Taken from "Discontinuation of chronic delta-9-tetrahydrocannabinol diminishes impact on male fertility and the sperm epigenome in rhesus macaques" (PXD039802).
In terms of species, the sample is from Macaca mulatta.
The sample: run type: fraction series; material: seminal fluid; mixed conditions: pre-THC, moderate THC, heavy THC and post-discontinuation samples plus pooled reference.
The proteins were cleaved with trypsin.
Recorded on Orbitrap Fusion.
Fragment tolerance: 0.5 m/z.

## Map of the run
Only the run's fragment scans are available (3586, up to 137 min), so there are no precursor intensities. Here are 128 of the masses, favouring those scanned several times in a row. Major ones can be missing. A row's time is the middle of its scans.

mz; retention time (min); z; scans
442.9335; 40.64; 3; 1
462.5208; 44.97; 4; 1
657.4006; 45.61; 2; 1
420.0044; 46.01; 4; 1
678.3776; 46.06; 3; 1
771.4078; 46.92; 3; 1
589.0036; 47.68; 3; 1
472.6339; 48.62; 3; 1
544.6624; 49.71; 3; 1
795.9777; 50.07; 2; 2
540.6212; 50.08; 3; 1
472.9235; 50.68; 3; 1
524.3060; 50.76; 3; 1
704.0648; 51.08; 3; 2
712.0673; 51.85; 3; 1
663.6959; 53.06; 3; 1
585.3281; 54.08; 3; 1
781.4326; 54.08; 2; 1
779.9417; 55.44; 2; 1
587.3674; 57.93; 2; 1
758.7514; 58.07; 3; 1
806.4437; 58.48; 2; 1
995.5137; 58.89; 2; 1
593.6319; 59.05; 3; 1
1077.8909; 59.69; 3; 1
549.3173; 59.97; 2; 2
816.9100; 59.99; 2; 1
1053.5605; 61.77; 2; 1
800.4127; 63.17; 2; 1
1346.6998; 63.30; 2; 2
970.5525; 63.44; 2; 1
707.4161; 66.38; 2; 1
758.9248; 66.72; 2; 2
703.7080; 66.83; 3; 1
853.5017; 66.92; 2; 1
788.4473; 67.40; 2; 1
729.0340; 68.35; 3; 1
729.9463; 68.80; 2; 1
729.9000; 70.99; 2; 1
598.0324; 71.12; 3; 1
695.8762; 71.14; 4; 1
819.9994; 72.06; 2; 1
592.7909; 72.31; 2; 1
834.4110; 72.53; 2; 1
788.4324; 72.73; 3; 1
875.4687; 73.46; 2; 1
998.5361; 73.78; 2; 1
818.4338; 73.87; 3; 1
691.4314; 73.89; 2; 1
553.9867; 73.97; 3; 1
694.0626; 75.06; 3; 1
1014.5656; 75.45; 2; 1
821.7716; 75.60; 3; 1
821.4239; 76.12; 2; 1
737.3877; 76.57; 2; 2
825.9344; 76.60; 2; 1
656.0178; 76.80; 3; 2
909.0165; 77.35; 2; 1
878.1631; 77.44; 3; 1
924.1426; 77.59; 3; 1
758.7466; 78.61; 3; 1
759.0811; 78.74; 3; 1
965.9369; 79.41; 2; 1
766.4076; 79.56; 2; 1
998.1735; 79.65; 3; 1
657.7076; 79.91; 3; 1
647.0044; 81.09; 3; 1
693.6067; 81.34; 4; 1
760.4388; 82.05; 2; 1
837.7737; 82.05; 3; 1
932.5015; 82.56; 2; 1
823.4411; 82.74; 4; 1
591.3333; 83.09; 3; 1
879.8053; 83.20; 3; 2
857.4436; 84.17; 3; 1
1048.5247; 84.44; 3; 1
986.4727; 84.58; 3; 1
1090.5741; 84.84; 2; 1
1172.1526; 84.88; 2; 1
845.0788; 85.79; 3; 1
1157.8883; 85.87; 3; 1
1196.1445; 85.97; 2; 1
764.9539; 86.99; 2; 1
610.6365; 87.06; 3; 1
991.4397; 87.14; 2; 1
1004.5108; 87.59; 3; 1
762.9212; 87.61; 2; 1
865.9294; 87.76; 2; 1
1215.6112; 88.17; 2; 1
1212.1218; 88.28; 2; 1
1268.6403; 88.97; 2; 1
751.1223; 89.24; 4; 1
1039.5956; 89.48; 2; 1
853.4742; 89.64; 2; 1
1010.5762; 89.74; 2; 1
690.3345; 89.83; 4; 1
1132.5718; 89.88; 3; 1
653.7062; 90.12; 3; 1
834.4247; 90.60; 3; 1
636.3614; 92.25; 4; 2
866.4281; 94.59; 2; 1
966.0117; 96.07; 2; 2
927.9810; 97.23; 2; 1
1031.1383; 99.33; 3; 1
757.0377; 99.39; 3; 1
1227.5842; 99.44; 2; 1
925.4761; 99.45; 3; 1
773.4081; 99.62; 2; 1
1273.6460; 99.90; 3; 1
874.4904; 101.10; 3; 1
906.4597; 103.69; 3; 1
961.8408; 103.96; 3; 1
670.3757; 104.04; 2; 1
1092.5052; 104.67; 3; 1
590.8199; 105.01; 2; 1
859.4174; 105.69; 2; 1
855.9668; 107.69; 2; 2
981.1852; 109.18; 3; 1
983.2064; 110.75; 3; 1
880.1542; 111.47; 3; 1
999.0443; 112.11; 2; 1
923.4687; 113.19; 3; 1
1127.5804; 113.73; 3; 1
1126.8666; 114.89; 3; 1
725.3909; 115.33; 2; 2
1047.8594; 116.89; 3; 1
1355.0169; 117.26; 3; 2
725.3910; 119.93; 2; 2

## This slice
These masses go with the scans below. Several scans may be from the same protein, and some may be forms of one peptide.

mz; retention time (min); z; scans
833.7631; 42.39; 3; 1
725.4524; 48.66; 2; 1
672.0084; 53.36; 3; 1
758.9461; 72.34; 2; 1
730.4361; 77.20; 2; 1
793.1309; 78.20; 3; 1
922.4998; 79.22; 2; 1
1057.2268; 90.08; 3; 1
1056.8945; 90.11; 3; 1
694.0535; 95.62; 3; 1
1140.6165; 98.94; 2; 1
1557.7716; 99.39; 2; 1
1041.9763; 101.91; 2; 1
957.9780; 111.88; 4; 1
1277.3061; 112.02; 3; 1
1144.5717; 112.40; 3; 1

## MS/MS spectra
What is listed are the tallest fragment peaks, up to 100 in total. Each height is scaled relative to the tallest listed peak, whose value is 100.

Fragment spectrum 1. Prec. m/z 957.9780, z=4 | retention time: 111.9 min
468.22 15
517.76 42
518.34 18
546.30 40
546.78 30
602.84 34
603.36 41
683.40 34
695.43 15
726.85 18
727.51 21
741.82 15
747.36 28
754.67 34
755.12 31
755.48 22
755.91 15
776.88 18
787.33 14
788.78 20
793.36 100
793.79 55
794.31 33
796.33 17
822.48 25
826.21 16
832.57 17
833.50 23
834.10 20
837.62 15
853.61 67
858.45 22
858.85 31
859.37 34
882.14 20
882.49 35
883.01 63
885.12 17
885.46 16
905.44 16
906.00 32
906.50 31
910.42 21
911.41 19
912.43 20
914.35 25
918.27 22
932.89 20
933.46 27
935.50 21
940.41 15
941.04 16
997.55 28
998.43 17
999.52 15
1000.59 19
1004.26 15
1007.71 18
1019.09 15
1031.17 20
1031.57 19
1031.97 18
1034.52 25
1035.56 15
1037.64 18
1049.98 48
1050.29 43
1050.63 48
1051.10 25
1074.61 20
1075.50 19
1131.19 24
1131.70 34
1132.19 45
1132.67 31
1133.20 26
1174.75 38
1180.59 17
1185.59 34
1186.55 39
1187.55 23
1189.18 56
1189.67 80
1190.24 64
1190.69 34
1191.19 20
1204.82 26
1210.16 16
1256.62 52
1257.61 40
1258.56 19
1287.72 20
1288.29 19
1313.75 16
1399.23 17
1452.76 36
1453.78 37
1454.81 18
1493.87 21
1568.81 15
Putative peptide: [TMTpro]-SSVDELVGIDYSLM[Oxidation]K[TMTpro]DPVASTSNLDMDFR - strong
Source protein: Phospholipid transfer protein (PLTP, F6RAY8)
Assignments: 1189.18 b16(2+), 1256.62 y11, 1257.61 y11 iso1, 1453.78 y13 iso1, 1452.76 y13, 683.40 y5, 1185.59 y10, 1131.70 b15(2+), 906.50 b14-H2O(2+), 997.55 y8, 1204.82 b9, 822.48 b5, 1034.52 b7, 910.42 y7, 935.50 b6, 1000.59 y15(2+), 796.33 y6, 998.43 y8 iso1, 1568.81 y25(2+), 1035.56 b7 iso1

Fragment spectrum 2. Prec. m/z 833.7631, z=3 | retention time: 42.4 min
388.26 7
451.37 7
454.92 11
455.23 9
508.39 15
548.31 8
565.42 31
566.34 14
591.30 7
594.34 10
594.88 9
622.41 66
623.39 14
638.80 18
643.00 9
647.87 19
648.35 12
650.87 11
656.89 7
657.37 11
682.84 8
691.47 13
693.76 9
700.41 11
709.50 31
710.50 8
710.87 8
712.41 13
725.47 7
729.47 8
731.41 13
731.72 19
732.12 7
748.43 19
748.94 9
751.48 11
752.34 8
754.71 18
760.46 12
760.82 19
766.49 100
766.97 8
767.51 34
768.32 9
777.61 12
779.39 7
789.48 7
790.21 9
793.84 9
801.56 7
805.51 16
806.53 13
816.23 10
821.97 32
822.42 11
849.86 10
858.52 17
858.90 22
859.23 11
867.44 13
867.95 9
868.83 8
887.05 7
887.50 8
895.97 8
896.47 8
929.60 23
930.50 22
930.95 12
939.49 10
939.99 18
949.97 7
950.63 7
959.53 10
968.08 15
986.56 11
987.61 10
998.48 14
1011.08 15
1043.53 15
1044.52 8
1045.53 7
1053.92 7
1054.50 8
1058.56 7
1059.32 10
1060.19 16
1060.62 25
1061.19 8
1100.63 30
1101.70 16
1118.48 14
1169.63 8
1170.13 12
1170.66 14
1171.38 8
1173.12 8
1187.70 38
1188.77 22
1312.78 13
Putative peptide: YGSGGGSK[TMTpro]GGSISGGGYGSGGGK[TMTpro] - very strong
Source protein: Keratin, type II cytoskeletal 2 epidermal (KRT2, P35908, Homo sapiens) (or a close relative), a common contaminant
Assignments: 766.49 y6, 622.41 y4, 1187.70 y11, 709.50 y5, 565.42 y3, 1100.63 y10, 929.60 y7, 1188.77 y11 iso1, 748.43 b15-H2O(2+) or y6-H2O, 1101.70 y10 iso1, 1043.53 y9, 1011.08 y17(2+), 508.39 y2, 998.48 b8, 623.39 y4 iso1, 1312.78 b12, 867.44 b17(2+), 691.47 y5-H2O or b13-H2O(2+), 751.48 y15(2+), 650.87 y12(2+), 986.56 y8, 700.41 b13(2+), 939.49 b19(2+), 594.34 y11(2+), 710.50 y5 iso1, 1044.52 y9 iso1, 895.97 b18(2+), 656.89 b12(2+), 887.05 b18-H2O(2+), 451.37 y1

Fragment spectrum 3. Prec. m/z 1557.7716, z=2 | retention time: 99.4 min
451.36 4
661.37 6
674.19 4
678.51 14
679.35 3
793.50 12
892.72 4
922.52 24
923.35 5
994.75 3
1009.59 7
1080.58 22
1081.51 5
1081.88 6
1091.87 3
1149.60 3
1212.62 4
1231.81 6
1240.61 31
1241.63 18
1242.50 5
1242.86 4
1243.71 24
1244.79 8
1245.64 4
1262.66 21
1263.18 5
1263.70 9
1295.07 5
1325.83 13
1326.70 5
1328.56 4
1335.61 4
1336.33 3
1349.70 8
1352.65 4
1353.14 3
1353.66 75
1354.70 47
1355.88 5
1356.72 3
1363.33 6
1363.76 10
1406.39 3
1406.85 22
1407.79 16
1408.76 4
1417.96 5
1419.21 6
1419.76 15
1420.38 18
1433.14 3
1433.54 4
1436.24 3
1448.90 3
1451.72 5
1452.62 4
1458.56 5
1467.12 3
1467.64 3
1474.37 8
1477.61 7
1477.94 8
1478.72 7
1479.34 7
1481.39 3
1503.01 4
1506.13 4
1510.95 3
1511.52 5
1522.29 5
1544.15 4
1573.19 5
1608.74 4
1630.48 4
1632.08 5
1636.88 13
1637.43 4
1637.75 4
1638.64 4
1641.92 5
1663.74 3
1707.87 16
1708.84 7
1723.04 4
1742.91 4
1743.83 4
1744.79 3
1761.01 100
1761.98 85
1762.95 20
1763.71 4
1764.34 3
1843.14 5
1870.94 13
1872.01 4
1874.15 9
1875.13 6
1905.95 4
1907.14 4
Putative peptide: not identified

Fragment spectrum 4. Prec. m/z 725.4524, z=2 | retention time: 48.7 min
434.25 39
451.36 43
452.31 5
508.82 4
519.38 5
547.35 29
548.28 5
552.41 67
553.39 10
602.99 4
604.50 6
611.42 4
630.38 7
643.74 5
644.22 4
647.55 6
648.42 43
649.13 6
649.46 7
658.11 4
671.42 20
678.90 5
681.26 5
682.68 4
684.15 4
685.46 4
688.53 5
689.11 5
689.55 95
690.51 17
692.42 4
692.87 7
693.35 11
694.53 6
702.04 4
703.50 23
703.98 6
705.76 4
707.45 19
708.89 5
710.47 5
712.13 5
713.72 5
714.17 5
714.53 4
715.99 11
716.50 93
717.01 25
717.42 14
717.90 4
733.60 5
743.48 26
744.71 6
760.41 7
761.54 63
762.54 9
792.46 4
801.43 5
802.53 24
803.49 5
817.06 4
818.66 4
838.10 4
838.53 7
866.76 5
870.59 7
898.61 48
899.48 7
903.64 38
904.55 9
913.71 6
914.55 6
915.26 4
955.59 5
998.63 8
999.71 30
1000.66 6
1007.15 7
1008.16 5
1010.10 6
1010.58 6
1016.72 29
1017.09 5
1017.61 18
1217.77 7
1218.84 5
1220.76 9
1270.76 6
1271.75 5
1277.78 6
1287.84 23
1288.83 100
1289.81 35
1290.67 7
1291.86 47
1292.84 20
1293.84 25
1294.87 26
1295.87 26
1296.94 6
Putative peptide: [TMTpro]-EITIHTK[TMTpro] - very strong
Source protein: Podocalyxin (PODXL, A0A5F7ZB91)
Assignments: 689.55 y3, 716.50 prec-H2O(2+), 552.41 y2, 761.54 b4, 898.61 b5, 451.36 y1, 648.42 b3, 434.25 b1, 903.64 y5, 999.71 b6, 547.35 b2, 1016.72 y6, 743.48 b4-H2O, 802.53 y4, 671.42 y3-H2O, 690.51 y3 iso1, 553.39 y2 iso1, 904.55 y5 iso1, 762.54 b4 iso1, 630.38 b3-H2O, 899.48 b5 iso1, 1000.66 b6 iso1, 519.38 a2, 548.28 b2 iso1, 803.49 y4 iso1

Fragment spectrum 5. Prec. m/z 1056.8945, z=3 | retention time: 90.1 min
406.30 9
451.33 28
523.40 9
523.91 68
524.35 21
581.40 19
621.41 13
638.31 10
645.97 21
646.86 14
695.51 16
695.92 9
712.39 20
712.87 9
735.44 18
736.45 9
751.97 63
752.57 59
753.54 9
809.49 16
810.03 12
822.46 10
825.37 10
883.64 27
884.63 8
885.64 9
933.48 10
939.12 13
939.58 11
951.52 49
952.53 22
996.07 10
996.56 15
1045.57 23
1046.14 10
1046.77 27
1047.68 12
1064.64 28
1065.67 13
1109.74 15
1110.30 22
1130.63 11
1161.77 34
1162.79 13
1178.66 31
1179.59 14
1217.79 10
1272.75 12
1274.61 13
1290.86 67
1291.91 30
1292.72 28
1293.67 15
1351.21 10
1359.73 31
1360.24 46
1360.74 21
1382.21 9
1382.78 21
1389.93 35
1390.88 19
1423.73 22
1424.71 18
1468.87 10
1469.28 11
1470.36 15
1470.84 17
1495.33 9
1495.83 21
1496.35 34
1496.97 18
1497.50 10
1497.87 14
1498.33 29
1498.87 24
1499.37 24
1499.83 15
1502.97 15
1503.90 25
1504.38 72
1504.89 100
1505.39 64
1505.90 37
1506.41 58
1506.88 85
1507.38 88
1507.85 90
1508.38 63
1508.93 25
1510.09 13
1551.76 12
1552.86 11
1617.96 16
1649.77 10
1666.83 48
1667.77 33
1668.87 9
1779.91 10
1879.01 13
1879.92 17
Putative peptide: [TMTpro]-TSQNSELNNMQDLVEDYK[TMTpro]K[TMTpro] - very strong
Source protein: Keratin, type II cytoskeletal 2 epidermal (KRT2, P35908, Homo sapiens) (or a close relative), a common contaminant
Assignments: 523.91 y3(2+), 1290.86 y5, 751.97 y7(2+), 951.52 b6, 1666.83 b12, 1389.93 y6, 1161.77 y4, 1667.77 b12 iso1, 1178.66 b8, 1359.73 b18(2+), 1291.91 y5 iso1, 451.33 y1, 1064.64 b7, 883.64 y2, 1046.77 y3, 952.53 b6 iso1, 1423.73 b10, 645.97 y5(2+), 712.39 b10(2+), 581.40 y4(2+), 1390.88 y6 iso1, 735.44 b4, 1424.71 b10 iso1, 1879.92 b14 iso1, 809.49 y8(2+), 695.51 y6(2+), 1617.96 y8, 1109.74 y13(2+), 1502.97 y7, 1179.59 b8 iso1, 1162.79 y4 iso1, 939.12 y10(2+), 1065.67 b7 iso1, 1879.01 b14, 1274.61 y16(2+) or b9-H2O, 621.41 b3, 1047.68 y3 iso1, 1551.76 b11, 1552.86 b11 iso1, 933.48 b6-H2O, 1779.91 b13, 1217.79 y15(2+), 822.46 b5, 1382.21 y18(2+), 736.45 b4 iso1, 406.30 b1, 884.63 y2 iso1

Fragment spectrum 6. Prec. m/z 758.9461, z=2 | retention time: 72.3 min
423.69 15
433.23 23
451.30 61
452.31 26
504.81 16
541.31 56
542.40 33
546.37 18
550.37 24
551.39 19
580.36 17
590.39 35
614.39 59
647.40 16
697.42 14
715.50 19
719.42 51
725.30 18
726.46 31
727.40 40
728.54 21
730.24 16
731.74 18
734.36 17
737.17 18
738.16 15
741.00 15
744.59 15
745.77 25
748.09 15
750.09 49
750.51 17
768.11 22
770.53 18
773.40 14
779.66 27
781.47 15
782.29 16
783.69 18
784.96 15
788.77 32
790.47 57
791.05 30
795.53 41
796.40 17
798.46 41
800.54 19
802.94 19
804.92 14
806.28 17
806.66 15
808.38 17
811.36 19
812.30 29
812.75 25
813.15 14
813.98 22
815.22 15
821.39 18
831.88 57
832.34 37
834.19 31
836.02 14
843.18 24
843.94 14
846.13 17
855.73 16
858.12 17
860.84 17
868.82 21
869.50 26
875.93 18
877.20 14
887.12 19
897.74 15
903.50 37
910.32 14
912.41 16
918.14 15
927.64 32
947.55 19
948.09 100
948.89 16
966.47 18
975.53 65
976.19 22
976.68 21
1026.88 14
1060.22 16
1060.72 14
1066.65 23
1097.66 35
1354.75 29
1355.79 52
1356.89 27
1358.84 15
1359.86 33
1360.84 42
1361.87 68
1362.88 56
Putative peptide: [TMTpro]-DAVEALYK[TMTpro] - very strong
Source protein: Peptidase M14 domain-containing protein (EGK_14137, A0A8J8XWF2)
Assignments: 451.30 y1, 614.39 y2, 790.47 b5, 719.42 b4, 750.09 prec-H2O(2+), 798.46 y4, 727.40 y3, 903.50 b6, 590.39 b3, 1097.66 y7, 927.64 y5, 1066.65 b7, 728.54 y3 iso1, 781.47 y4-NH3

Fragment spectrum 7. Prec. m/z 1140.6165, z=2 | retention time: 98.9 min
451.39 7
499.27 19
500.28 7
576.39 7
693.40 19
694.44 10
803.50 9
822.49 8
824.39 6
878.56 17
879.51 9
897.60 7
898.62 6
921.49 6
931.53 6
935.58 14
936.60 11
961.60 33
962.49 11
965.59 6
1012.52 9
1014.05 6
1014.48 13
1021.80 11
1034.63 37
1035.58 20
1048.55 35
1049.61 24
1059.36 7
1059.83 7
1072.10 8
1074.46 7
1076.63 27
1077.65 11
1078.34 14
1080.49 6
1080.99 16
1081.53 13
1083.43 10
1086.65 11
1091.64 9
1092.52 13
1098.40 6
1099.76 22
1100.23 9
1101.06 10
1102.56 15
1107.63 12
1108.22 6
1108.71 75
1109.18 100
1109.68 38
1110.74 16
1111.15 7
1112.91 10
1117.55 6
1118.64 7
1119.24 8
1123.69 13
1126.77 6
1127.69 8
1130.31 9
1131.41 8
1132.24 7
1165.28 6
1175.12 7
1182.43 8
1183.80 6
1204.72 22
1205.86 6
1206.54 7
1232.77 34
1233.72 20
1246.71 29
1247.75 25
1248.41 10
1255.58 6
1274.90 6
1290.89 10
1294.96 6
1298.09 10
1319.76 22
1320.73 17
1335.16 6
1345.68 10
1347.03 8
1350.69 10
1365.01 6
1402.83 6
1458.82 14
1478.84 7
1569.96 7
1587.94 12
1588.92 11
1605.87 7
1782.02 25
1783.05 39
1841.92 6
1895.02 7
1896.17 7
Against scan 1, this peptide measures about 1548.66 Da lighter. Recurring here: scan 1's b5, b6, b7 and b9.
Putative peptide: [TMTpro]-SSVDELVGIDYSLM[Oxidation]K[TMTpro] - very strong
Source protein: Phospholipid transfer protein (PLTP, F6RAY8)
Assignments: 1034.63 b7, 961.60 y5, 1246.71 y8, 1076.63 y6, 1247.75 y8 iso1, 1204.72 b9, 1319.76 b10, 1035.58 b7 iso1, 693.40 b4, 1320.73 b10 iso1, 1458.82 y10, 935.58 b6, 1587.94 y11, 1588.92 y11 iso1, 962.49 y5 iso1, 936.60 b6 iso1, 1077.65 y6 iso1, 1345.68 y9, 1091.64 b8, 822.49 b5, 1205.86 b9 iso1

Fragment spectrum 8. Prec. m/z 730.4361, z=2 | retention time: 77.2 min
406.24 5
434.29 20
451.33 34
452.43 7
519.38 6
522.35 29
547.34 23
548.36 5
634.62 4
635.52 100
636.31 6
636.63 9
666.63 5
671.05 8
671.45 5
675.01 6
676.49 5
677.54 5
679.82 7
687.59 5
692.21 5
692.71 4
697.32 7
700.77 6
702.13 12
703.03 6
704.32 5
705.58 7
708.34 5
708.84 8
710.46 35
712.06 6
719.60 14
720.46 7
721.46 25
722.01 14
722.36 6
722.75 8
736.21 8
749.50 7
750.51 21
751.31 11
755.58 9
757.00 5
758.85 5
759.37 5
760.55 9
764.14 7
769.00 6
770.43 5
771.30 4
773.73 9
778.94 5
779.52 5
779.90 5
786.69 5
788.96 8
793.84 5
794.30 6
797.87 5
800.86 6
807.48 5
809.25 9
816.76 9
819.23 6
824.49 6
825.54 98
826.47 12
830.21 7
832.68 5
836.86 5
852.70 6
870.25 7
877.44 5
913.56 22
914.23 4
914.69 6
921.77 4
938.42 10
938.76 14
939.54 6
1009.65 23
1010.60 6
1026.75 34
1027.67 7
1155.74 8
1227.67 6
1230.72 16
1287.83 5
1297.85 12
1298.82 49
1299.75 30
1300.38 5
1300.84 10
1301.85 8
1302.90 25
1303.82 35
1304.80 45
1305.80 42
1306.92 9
Putative peptide: [TMTpro]-ELYDLAK[TMTpro] - very strong
Source protein: Peptidase M14 domain-containing protein (EGK_14137, A0A8J8XWF2)
Assignments: 635.52 y3, 825.54 b4, 710.46 b3, 451.33 y1, 1026.75 y6, 522.35 y2, 721.46 prec-H2O(2+), 547.34 b2, 1009.65 b6 or y6-NH3, 913.56 y5, 750.51 y4, 434.29 b1, 826.47 b4 iso1, 938.42 b5, 1027.67 y6 iso1, 452.43 y1 iso1, 519.38 a2, 406.24 a1, 807.48 b4-H2O, 548.36 b2 iso1

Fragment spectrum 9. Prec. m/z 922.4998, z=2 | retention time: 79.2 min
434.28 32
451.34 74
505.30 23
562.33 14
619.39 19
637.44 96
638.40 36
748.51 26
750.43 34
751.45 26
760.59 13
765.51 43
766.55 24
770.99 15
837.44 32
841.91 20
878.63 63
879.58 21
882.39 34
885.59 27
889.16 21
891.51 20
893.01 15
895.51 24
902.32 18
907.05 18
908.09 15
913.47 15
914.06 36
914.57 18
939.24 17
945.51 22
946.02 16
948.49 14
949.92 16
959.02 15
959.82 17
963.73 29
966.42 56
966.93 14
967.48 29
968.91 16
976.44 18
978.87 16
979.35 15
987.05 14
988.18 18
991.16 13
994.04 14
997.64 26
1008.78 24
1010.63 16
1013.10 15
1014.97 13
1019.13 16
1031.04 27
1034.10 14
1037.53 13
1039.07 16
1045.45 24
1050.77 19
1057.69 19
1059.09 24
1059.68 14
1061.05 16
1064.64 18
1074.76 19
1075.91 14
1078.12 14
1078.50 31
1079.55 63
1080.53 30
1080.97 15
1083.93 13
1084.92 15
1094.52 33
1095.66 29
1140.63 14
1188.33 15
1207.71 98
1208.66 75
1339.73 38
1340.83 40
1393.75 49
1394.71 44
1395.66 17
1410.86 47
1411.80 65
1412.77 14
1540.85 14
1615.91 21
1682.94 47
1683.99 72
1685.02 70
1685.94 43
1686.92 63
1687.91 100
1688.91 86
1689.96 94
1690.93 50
Putative peptide: [TMTpro]-EAGGMSELQWK[TMTpro] - very strong
Source protein: Peptidase metallopeptidase domain-containing protein (EGK_05766, A0A8J8XUI8)
Assignments: 1207.71 b9, 637.44 y2, 1208.66 b9 iso1, 451.34 y1, 878.63 y4, 1079.55 b8, 966.42 b7, 1393.75 b10, 1410.86 y10, 1394.71 b10 iso1, 765.51 y3, 1339.73 y9, 638.40 y2 iso1, 750.43 b5, 1094.52 y6, 434.28 b1, 837.44 b6, 1080.53 b8 iso1, 1095.66 y6 iso1, 748.51 y3-NH3, 766.55 y3 iso1, 505.30 b2, 879.58 y4 iso1, 619.39 b4, 913.47 prec-H2O(2+), 948.49 b7-H2O, 562.33 b3

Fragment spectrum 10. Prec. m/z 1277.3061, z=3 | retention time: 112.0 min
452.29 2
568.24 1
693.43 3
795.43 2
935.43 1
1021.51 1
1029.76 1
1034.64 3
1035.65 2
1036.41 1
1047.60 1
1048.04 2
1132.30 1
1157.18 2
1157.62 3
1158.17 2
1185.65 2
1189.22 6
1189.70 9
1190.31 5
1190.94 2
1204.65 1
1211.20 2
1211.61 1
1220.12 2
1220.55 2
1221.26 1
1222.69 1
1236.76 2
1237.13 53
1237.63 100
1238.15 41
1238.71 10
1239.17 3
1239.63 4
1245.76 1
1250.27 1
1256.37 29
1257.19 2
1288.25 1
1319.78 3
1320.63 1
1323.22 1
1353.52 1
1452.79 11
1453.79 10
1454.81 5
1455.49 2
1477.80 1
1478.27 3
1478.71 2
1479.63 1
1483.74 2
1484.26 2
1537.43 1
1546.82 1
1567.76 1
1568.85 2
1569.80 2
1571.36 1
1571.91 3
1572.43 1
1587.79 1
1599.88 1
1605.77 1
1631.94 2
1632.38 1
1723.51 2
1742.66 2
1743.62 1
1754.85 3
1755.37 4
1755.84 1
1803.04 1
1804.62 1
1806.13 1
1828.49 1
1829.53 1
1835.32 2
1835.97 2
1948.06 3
Putative peptide: unassigned

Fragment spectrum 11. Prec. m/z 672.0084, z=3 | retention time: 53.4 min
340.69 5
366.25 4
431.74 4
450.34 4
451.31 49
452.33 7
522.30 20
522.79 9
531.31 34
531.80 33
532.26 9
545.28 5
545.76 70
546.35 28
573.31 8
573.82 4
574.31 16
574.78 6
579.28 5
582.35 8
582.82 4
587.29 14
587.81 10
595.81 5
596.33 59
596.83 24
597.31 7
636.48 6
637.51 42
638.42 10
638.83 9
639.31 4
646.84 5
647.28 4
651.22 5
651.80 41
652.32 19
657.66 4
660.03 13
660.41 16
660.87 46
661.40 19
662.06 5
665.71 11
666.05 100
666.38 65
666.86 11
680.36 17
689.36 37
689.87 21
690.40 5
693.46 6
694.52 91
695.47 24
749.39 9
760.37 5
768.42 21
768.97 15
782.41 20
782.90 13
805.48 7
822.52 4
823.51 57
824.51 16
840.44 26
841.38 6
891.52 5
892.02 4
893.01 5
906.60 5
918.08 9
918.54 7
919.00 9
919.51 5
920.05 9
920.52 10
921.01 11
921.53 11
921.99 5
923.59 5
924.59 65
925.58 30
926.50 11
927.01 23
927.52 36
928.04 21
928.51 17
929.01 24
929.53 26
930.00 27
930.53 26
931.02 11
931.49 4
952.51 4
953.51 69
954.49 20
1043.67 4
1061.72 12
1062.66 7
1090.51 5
Putative peptide: [TMTpro]-C[Carbamidomethyl]NTC[Carbamidomethyl]IHTEGWK[TMTpro] - very strong
Source protein: Prostate and testis expressed 4 (PATE4, G7NCX6)
Assignments: 666.05 prec-H2O(3+), 694.52 y3, 545.76 b6(2+), 953.51 b5, 924.59 y5, 596.33 b7(2+), 823.51 y4, 451.31 y1, 660.87 b8(2+), 637.51 y2, 689.36 b9(2+), 531.31 y6(2+), 925.58 y5 iso1, 840.44 b4, 695.47 y3 iso1, 954.49 b5 iso1, 782.41 b10(2+), 680.36 b3, 824.51 y4 iso1, 1061.72 y6, 638.42 y2 iso1, 805.48 y4-H2O, 452.33 y1 iso1, 1062.66 y6 iso1, 841.38 b4 iso1, 1090.51 b6, 579.28 b2, 906.60 y5-H2O, 1043.67 y6-H2O, 822.52 b4-H2O

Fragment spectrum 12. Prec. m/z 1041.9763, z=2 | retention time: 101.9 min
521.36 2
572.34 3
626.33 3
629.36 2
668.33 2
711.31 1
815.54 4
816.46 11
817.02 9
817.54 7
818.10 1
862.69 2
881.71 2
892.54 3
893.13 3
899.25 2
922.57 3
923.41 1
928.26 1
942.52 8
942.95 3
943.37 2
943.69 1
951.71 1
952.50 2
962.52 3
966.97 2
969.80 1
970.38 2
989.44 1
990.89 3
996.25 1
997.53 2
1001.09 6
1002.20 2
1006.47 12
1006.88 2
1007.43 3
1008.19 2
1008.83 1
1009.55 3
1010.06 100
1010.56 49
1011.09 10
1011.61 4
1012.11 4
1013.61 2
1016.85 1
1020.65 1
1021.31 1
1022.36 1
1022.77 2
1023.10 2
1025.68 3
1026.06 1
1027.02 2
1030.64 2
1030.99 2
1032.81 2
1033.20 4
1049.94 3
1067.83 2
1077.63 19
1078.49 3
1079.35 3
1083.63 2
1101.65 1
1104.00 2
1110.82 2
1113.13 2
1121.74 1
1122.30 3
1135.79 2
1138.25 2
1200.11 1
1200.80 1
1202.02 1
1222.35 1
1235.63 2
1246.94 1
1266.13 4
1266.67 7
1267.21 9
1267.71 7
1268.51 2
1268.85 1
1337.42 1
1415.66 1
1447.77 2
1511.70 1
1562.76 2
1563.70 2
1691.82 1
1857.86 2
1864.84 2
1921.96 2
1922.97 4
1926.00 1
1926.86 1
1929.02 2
Putative peptide: [TMTpro]-SEFFFDSAM[Oxidation]ESYFR - strong
Source protein: Phospholipid transfer protein (PLTP, F6RAY8)
Assignments: 1077.63 b6, 1006.47 y8, 1033.20 prec-H2O(2+), 815.54 b4, 1078.49 b6 iso1, 572.34 y4, 962.52 b5, 1235.63 b8

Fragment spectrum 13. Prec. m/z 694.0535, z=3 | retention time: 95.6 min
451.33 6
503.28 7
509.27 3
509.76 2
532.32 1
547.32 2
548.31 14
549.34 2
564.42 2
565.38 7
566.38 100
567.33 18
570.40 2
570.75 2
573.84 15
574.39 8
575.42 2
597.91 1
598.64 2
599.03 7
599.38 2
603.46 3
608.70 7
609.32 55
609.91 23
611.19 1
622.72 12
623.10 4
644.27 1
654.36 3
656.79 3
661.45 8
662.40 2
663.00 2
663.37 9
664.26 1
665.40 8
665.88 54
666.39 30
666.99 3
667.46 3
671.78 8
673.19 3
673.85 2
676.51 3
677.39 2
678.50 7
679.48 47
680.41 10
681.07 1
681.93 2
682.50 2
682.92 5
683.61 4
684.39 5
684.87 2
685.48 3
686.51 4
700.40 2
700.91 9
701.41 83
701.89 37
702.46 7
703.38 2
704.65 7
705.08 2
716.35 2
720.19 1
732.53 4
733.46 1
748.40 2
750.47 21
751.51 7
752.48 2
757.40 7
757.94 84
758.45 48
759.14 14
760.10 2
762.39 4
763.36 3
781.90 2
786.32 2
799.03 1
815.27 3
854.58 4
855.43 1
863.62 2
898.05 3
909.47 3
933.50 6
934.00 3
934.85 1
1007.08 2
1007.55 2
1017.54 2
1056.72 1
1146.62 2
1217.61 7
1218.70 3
Putative peptide: [TMTpro]-GTIYDYEAIALN[Deamidated]K[TMTpro] - very strong
Source protein: Glutathione peroxidase (GPX5, F6Q074)
Assignments: 566.38 y2, 757.94 b11(2+), 701.41 b10(2+), 609.32 b8(2+), 665.88 b9(2+), 679.48 y3, 750.47 y4, 567.33 y2 iso1, 573.84 b7(2+), 548.31 a3 or y2-H2O, 680.41 y3 iso1, 671.78 y9(2+), 661.45 y3-H2O, 1217.61 b8, 751.51 y4 iso1, 451.33 y1, 732.53 y4-H2O, 854.58 b5, 1218.70 b8 iso1, 662.40 y3-H2O iso1, 855.43 b5 iso1, 733.46 y4-H2O iso1

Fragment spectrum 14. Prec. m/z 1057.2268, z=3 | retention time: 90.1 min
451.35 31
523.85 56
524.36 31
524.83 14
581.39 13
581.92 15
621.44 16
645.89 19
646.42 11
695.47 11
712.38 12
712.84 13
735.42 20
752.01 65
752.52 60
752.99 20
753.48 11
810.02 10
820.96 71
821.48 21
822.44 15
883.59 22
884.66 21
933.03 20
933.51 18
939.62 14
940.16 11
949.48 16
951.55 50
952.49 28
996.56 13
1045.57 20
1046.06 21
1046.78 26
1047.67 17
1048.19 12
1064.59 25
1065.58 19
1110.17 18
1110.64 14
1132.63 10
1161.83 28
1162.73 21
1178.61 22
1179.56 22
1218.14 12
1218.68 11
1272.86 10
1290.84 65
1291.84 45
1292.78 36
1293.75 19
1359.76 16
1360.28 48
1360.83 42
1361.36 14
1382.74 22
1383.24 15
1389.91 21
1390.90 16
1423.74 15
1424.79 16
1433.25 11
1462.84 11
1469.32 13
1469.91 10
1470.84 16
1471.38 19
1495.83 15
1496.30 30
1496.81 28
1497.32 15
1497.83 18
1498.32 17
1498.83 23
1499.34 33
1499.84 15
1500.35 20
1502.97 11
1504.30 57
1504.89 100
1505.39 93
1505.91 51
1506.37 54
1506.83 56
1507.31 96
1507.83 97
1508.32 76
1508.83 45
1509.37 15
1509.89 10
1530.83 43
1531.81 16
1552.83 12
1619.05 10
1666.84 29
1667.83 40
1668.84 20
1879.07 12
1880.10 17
Relative to scan 5, this peptide measures about 1.00 Da heavier. Shared peaks include that scan's y4(2+), y5, y6, y6(2+), y7, y7(2+), y13(2+) and y15(2+).
Putative peptide: [TMTpro]-TSQNSELNNMQ[Deamidated]DLVEDYK[TMTpro]K[TMTpro] - moderate
Source protein: Keratin, type II cytoskeletal 2 epidermal (KRT2, P35908, Homo sapiens) (or a close relative), a common contaminant, if the peptide is right
Assignments: 1290.84 y5, 752.01 y7(2+), 951.55 b6, 1360.28 b18(2+), 1291.84 y5 iso1, 1667.83 b12, 451.35 y1, 1161.83 y4, 952.49 b6 iso1, 1046.78 y3, 1064.59 b7, 1178.61 b8, 883.59 y2, 1382.74 y18(2+), 1162.73 y4 iso1, 1389.91 y6, 735.42 b4, 1668.84 b12 iso1, 1065.58 b7 iso1, 1110.17 y13(2+), 933.51 b6-H2O, 1880.10 b14, 1047.67 y3 iso1, 1424.79 b10 iso1, 621.44 b3, 1390.90 y6 iso1, 1423.74 b10, 939.62 y10(2+), 581.39 y4(2+), 1552.83 b11, 1218.14 y15(2+), 712.38 b10(2+), 1502.97 y7, 695.47 y6(2+), 1272.86 y5-H2O

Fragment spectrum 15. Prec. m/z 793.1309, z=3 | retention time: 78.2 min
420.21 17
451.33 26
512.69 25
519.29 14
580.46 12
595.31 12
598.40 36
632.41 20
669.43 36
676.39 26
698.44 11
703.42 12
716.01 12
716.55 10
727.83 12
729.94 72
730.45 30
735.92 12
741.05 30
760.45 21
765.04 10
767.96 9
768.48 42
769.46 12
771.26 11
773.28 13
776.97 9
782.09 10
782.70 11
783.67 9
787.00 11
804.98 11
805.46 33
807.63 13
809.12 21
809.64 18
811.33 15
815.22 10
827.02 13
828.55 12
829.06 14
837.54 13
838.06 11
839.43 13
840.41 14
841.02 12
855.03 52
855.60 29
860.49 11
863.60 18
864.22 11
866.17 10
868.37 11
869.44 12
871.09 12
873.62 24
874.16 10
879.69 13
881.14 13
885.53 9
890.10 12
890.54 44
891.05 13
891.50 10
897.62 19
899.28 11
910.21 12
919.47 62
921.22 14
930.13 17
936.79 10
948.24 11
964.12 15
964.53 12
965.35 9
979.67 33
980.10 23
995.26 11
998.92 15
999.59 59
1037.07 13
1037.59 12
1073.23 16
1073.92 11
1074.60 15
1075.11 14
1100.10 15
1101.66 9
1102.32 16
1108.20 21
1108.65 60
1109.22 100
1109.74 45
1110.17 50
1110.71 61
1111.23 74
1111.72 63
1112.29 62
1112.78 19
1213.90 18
Putative peptide: [TMTpro]-DVIATDK[TMTpro]EEVAFK[TMTpro] - very strong
Source protein: Malate dehydrogenase (MDH1, A0A1D5R251)
Assignments: 729.94 y7(2+), 919.47 b6, 855.03 b10(2+), 890.54 b11(2+), 768.48 y4, 669.43 y3, 598.40 y2, 805.46 b9(2+), 979.67 y12(2+), 741.05 b8(2+), 451.33 y1, 676.39 b7(2+), 873.62 y10(2+), 632.41 b3, 897.62 y5, 930.13 y11(2+), 420.21 b1, 964.12 b12(2+), 519.29 b2, 769.46 y4 iso1, 703.42 b4, 838.06 y9(2+)

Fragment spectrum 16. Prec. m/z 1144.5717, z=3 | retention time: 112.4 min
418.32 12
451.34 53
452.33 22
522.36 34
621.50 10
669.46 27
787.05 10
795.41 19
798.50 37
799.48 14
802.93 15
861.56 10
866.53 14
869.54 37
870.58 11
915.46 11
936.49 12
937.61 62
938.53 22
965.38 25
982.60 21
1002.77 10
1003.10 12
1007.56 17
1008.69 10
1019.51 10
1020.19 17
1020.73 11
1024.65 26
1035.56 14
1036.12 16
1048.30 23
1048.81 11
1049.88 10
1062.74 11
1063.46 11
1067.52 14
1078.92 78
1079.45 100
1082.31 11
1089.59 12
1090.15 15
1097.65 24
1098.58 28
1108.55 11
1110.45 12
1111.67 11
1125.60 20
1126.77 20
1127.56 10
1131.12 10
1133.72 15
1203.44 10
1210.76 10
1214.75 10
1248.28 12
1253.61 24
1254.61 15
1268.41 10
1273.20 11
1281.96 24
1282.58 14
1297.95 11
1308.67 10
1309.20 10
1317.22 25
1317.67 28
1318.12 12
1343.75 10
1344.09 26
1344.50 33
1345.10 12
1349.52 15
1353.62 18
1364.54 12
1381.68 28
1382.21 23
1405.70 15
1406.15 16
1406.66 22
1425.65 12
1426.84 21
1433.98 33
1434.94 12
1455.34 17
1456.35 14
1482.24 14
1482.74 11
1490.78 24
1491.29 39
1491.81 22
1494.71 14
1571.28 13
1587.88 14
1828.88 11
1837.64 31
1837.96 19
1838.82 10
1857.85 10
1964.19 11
Putative peptide: [TMTpro]-LTEM[Oxidation]AASTQGNFDGNFESLDLAEFAK[TMTpro] picked at isotope +1 - strong
Source protein: FUN14 domain-containing protein 2 (FUNDC2, Q7YRC0)
Assignments: 937.61 b6, 451.34 y1, 869.54 y5, 798.50 y4, 522.36 y2, 1381.68 b23(2+), 669.46 y3, 1024.65 b7, 1317.22 b22(2+), 1097.65 y7, 1490.78 b25(2+), 1281.96 b21(2+), 1253.61 b9, 452.33 y1 iso1, 938.53 b6 iso1, 982.60 y6, 1426.84 y10, 1125.60 b8, 795.41 b4, 1455.34 b24(2+), 1254.61 b9 iso1, 866.53 b5, 1067.52 b17(2+), 799.48 y4 iso1, 1089.59 y17(2+), 418.32 b1, 1003.10 b16(2+), 870.58 y5 iso1, 1210.76 y8, 1857.85 b15

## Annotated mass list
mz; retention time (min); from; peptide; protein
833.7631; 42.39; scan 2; YGSGGGSK[TMTpro]GGSISGGGYGSGGGK[TMTpro]; KRT2 of Homo sapiens (or a close relative), a contaminant
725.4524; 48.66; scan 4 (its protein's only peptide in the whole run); [TMTpro]-EITIHTK[TMTpro]; PODXL (rests on one peptide)
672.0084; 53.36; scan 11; [TMTpro]-C[Carbamidomethyl]NTC[Carbamidomethyl]IHTEGWK[TMTpro]; PATE4
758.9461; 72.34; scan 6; [TMTpro]-DAVEALYK[TMTpro]; Peptidase M14 domain-containing protein (A0A8J8XWF2)
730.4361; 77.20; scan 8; [TMTpro]-ELYDLAK[TMTpro]; Peptidase M14 domain-containing protein (A0A8J8XWF2)
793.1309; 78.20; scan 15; [TMTpro]-DVIATDK[TMTpro]EEVAFK[TMTpro]; MDH1
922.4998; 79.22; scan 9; [TMTpro]-EAGGMSELQWK[TMTpro]; Peptidase metallopeptidase domain-containing protein (A0A8J8XUI8)
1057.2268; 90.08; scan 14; [TMTpro]-TSQNSELNNMQ[Deamidated]DLVEDYK[TMTpro]K[TMTpro] (uncertain); KRT2 of Homo sapiens (or a close relative), a contaminant, if the peptide is right
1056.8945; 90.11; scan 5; [TMTpro]-TSQNSELNNMQDLVEDYK[TMTpro]K[TMTpro]; KRT2 of Homo sapiens (or a close relative), a contaminant
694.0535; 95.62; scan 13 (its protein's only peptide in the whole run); [TMTpro]-GTIYDYEAIALN[Deamidated]K[TMTpro]; GPX5 (rests on one peptide)
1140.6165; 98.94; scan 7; [TMTpro]-SSVDELVGIDYSLM[Oxidation]K[TMTpro]; PLTP
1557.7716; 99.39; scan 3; unlabelled; -
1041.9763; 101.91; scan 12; [TMTpro]-SEFFFDSAM[Oxidation]ESYFR; PLTP
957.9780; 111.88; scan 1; [TMTpro]-SSVDELVGIDYSLM[Oxidation]K[TMTpro]DPVASTSNLDMDFR; PLTP
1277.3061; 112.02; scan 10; unlabelled; -
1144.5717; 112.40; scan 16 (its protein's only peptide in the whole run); [TMTpro]-LTEM[Oxidation]AASTQGNFDGNFESLDLAEFAK[TMTpro] picked at isotope +1; FUNDC2 (rests on one peptide)

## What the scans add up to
- Scans 1, 7 and 12: 3 peptides of Phospholipid transfer protein (PLTP, F6RAY8). These scans cover residues 227-255 and 289-302 of its 516 residues.
- Scans 2 and 5: 2 peptides of Keratin, type II cytoskeletal 2 epidermal (KRT2, P35908, Homo sapiens), a common contaminant. These scans cover residues 248-266 and 573-595 of its 639 residues. Scan 14 may belong here too.
- Scans 6 and 8: 2 peptides of Peptidase M14 domain-containing protein (EGK_14137, A0A8J8XWF2). These scans cover residues 345-359 of its 436 residues.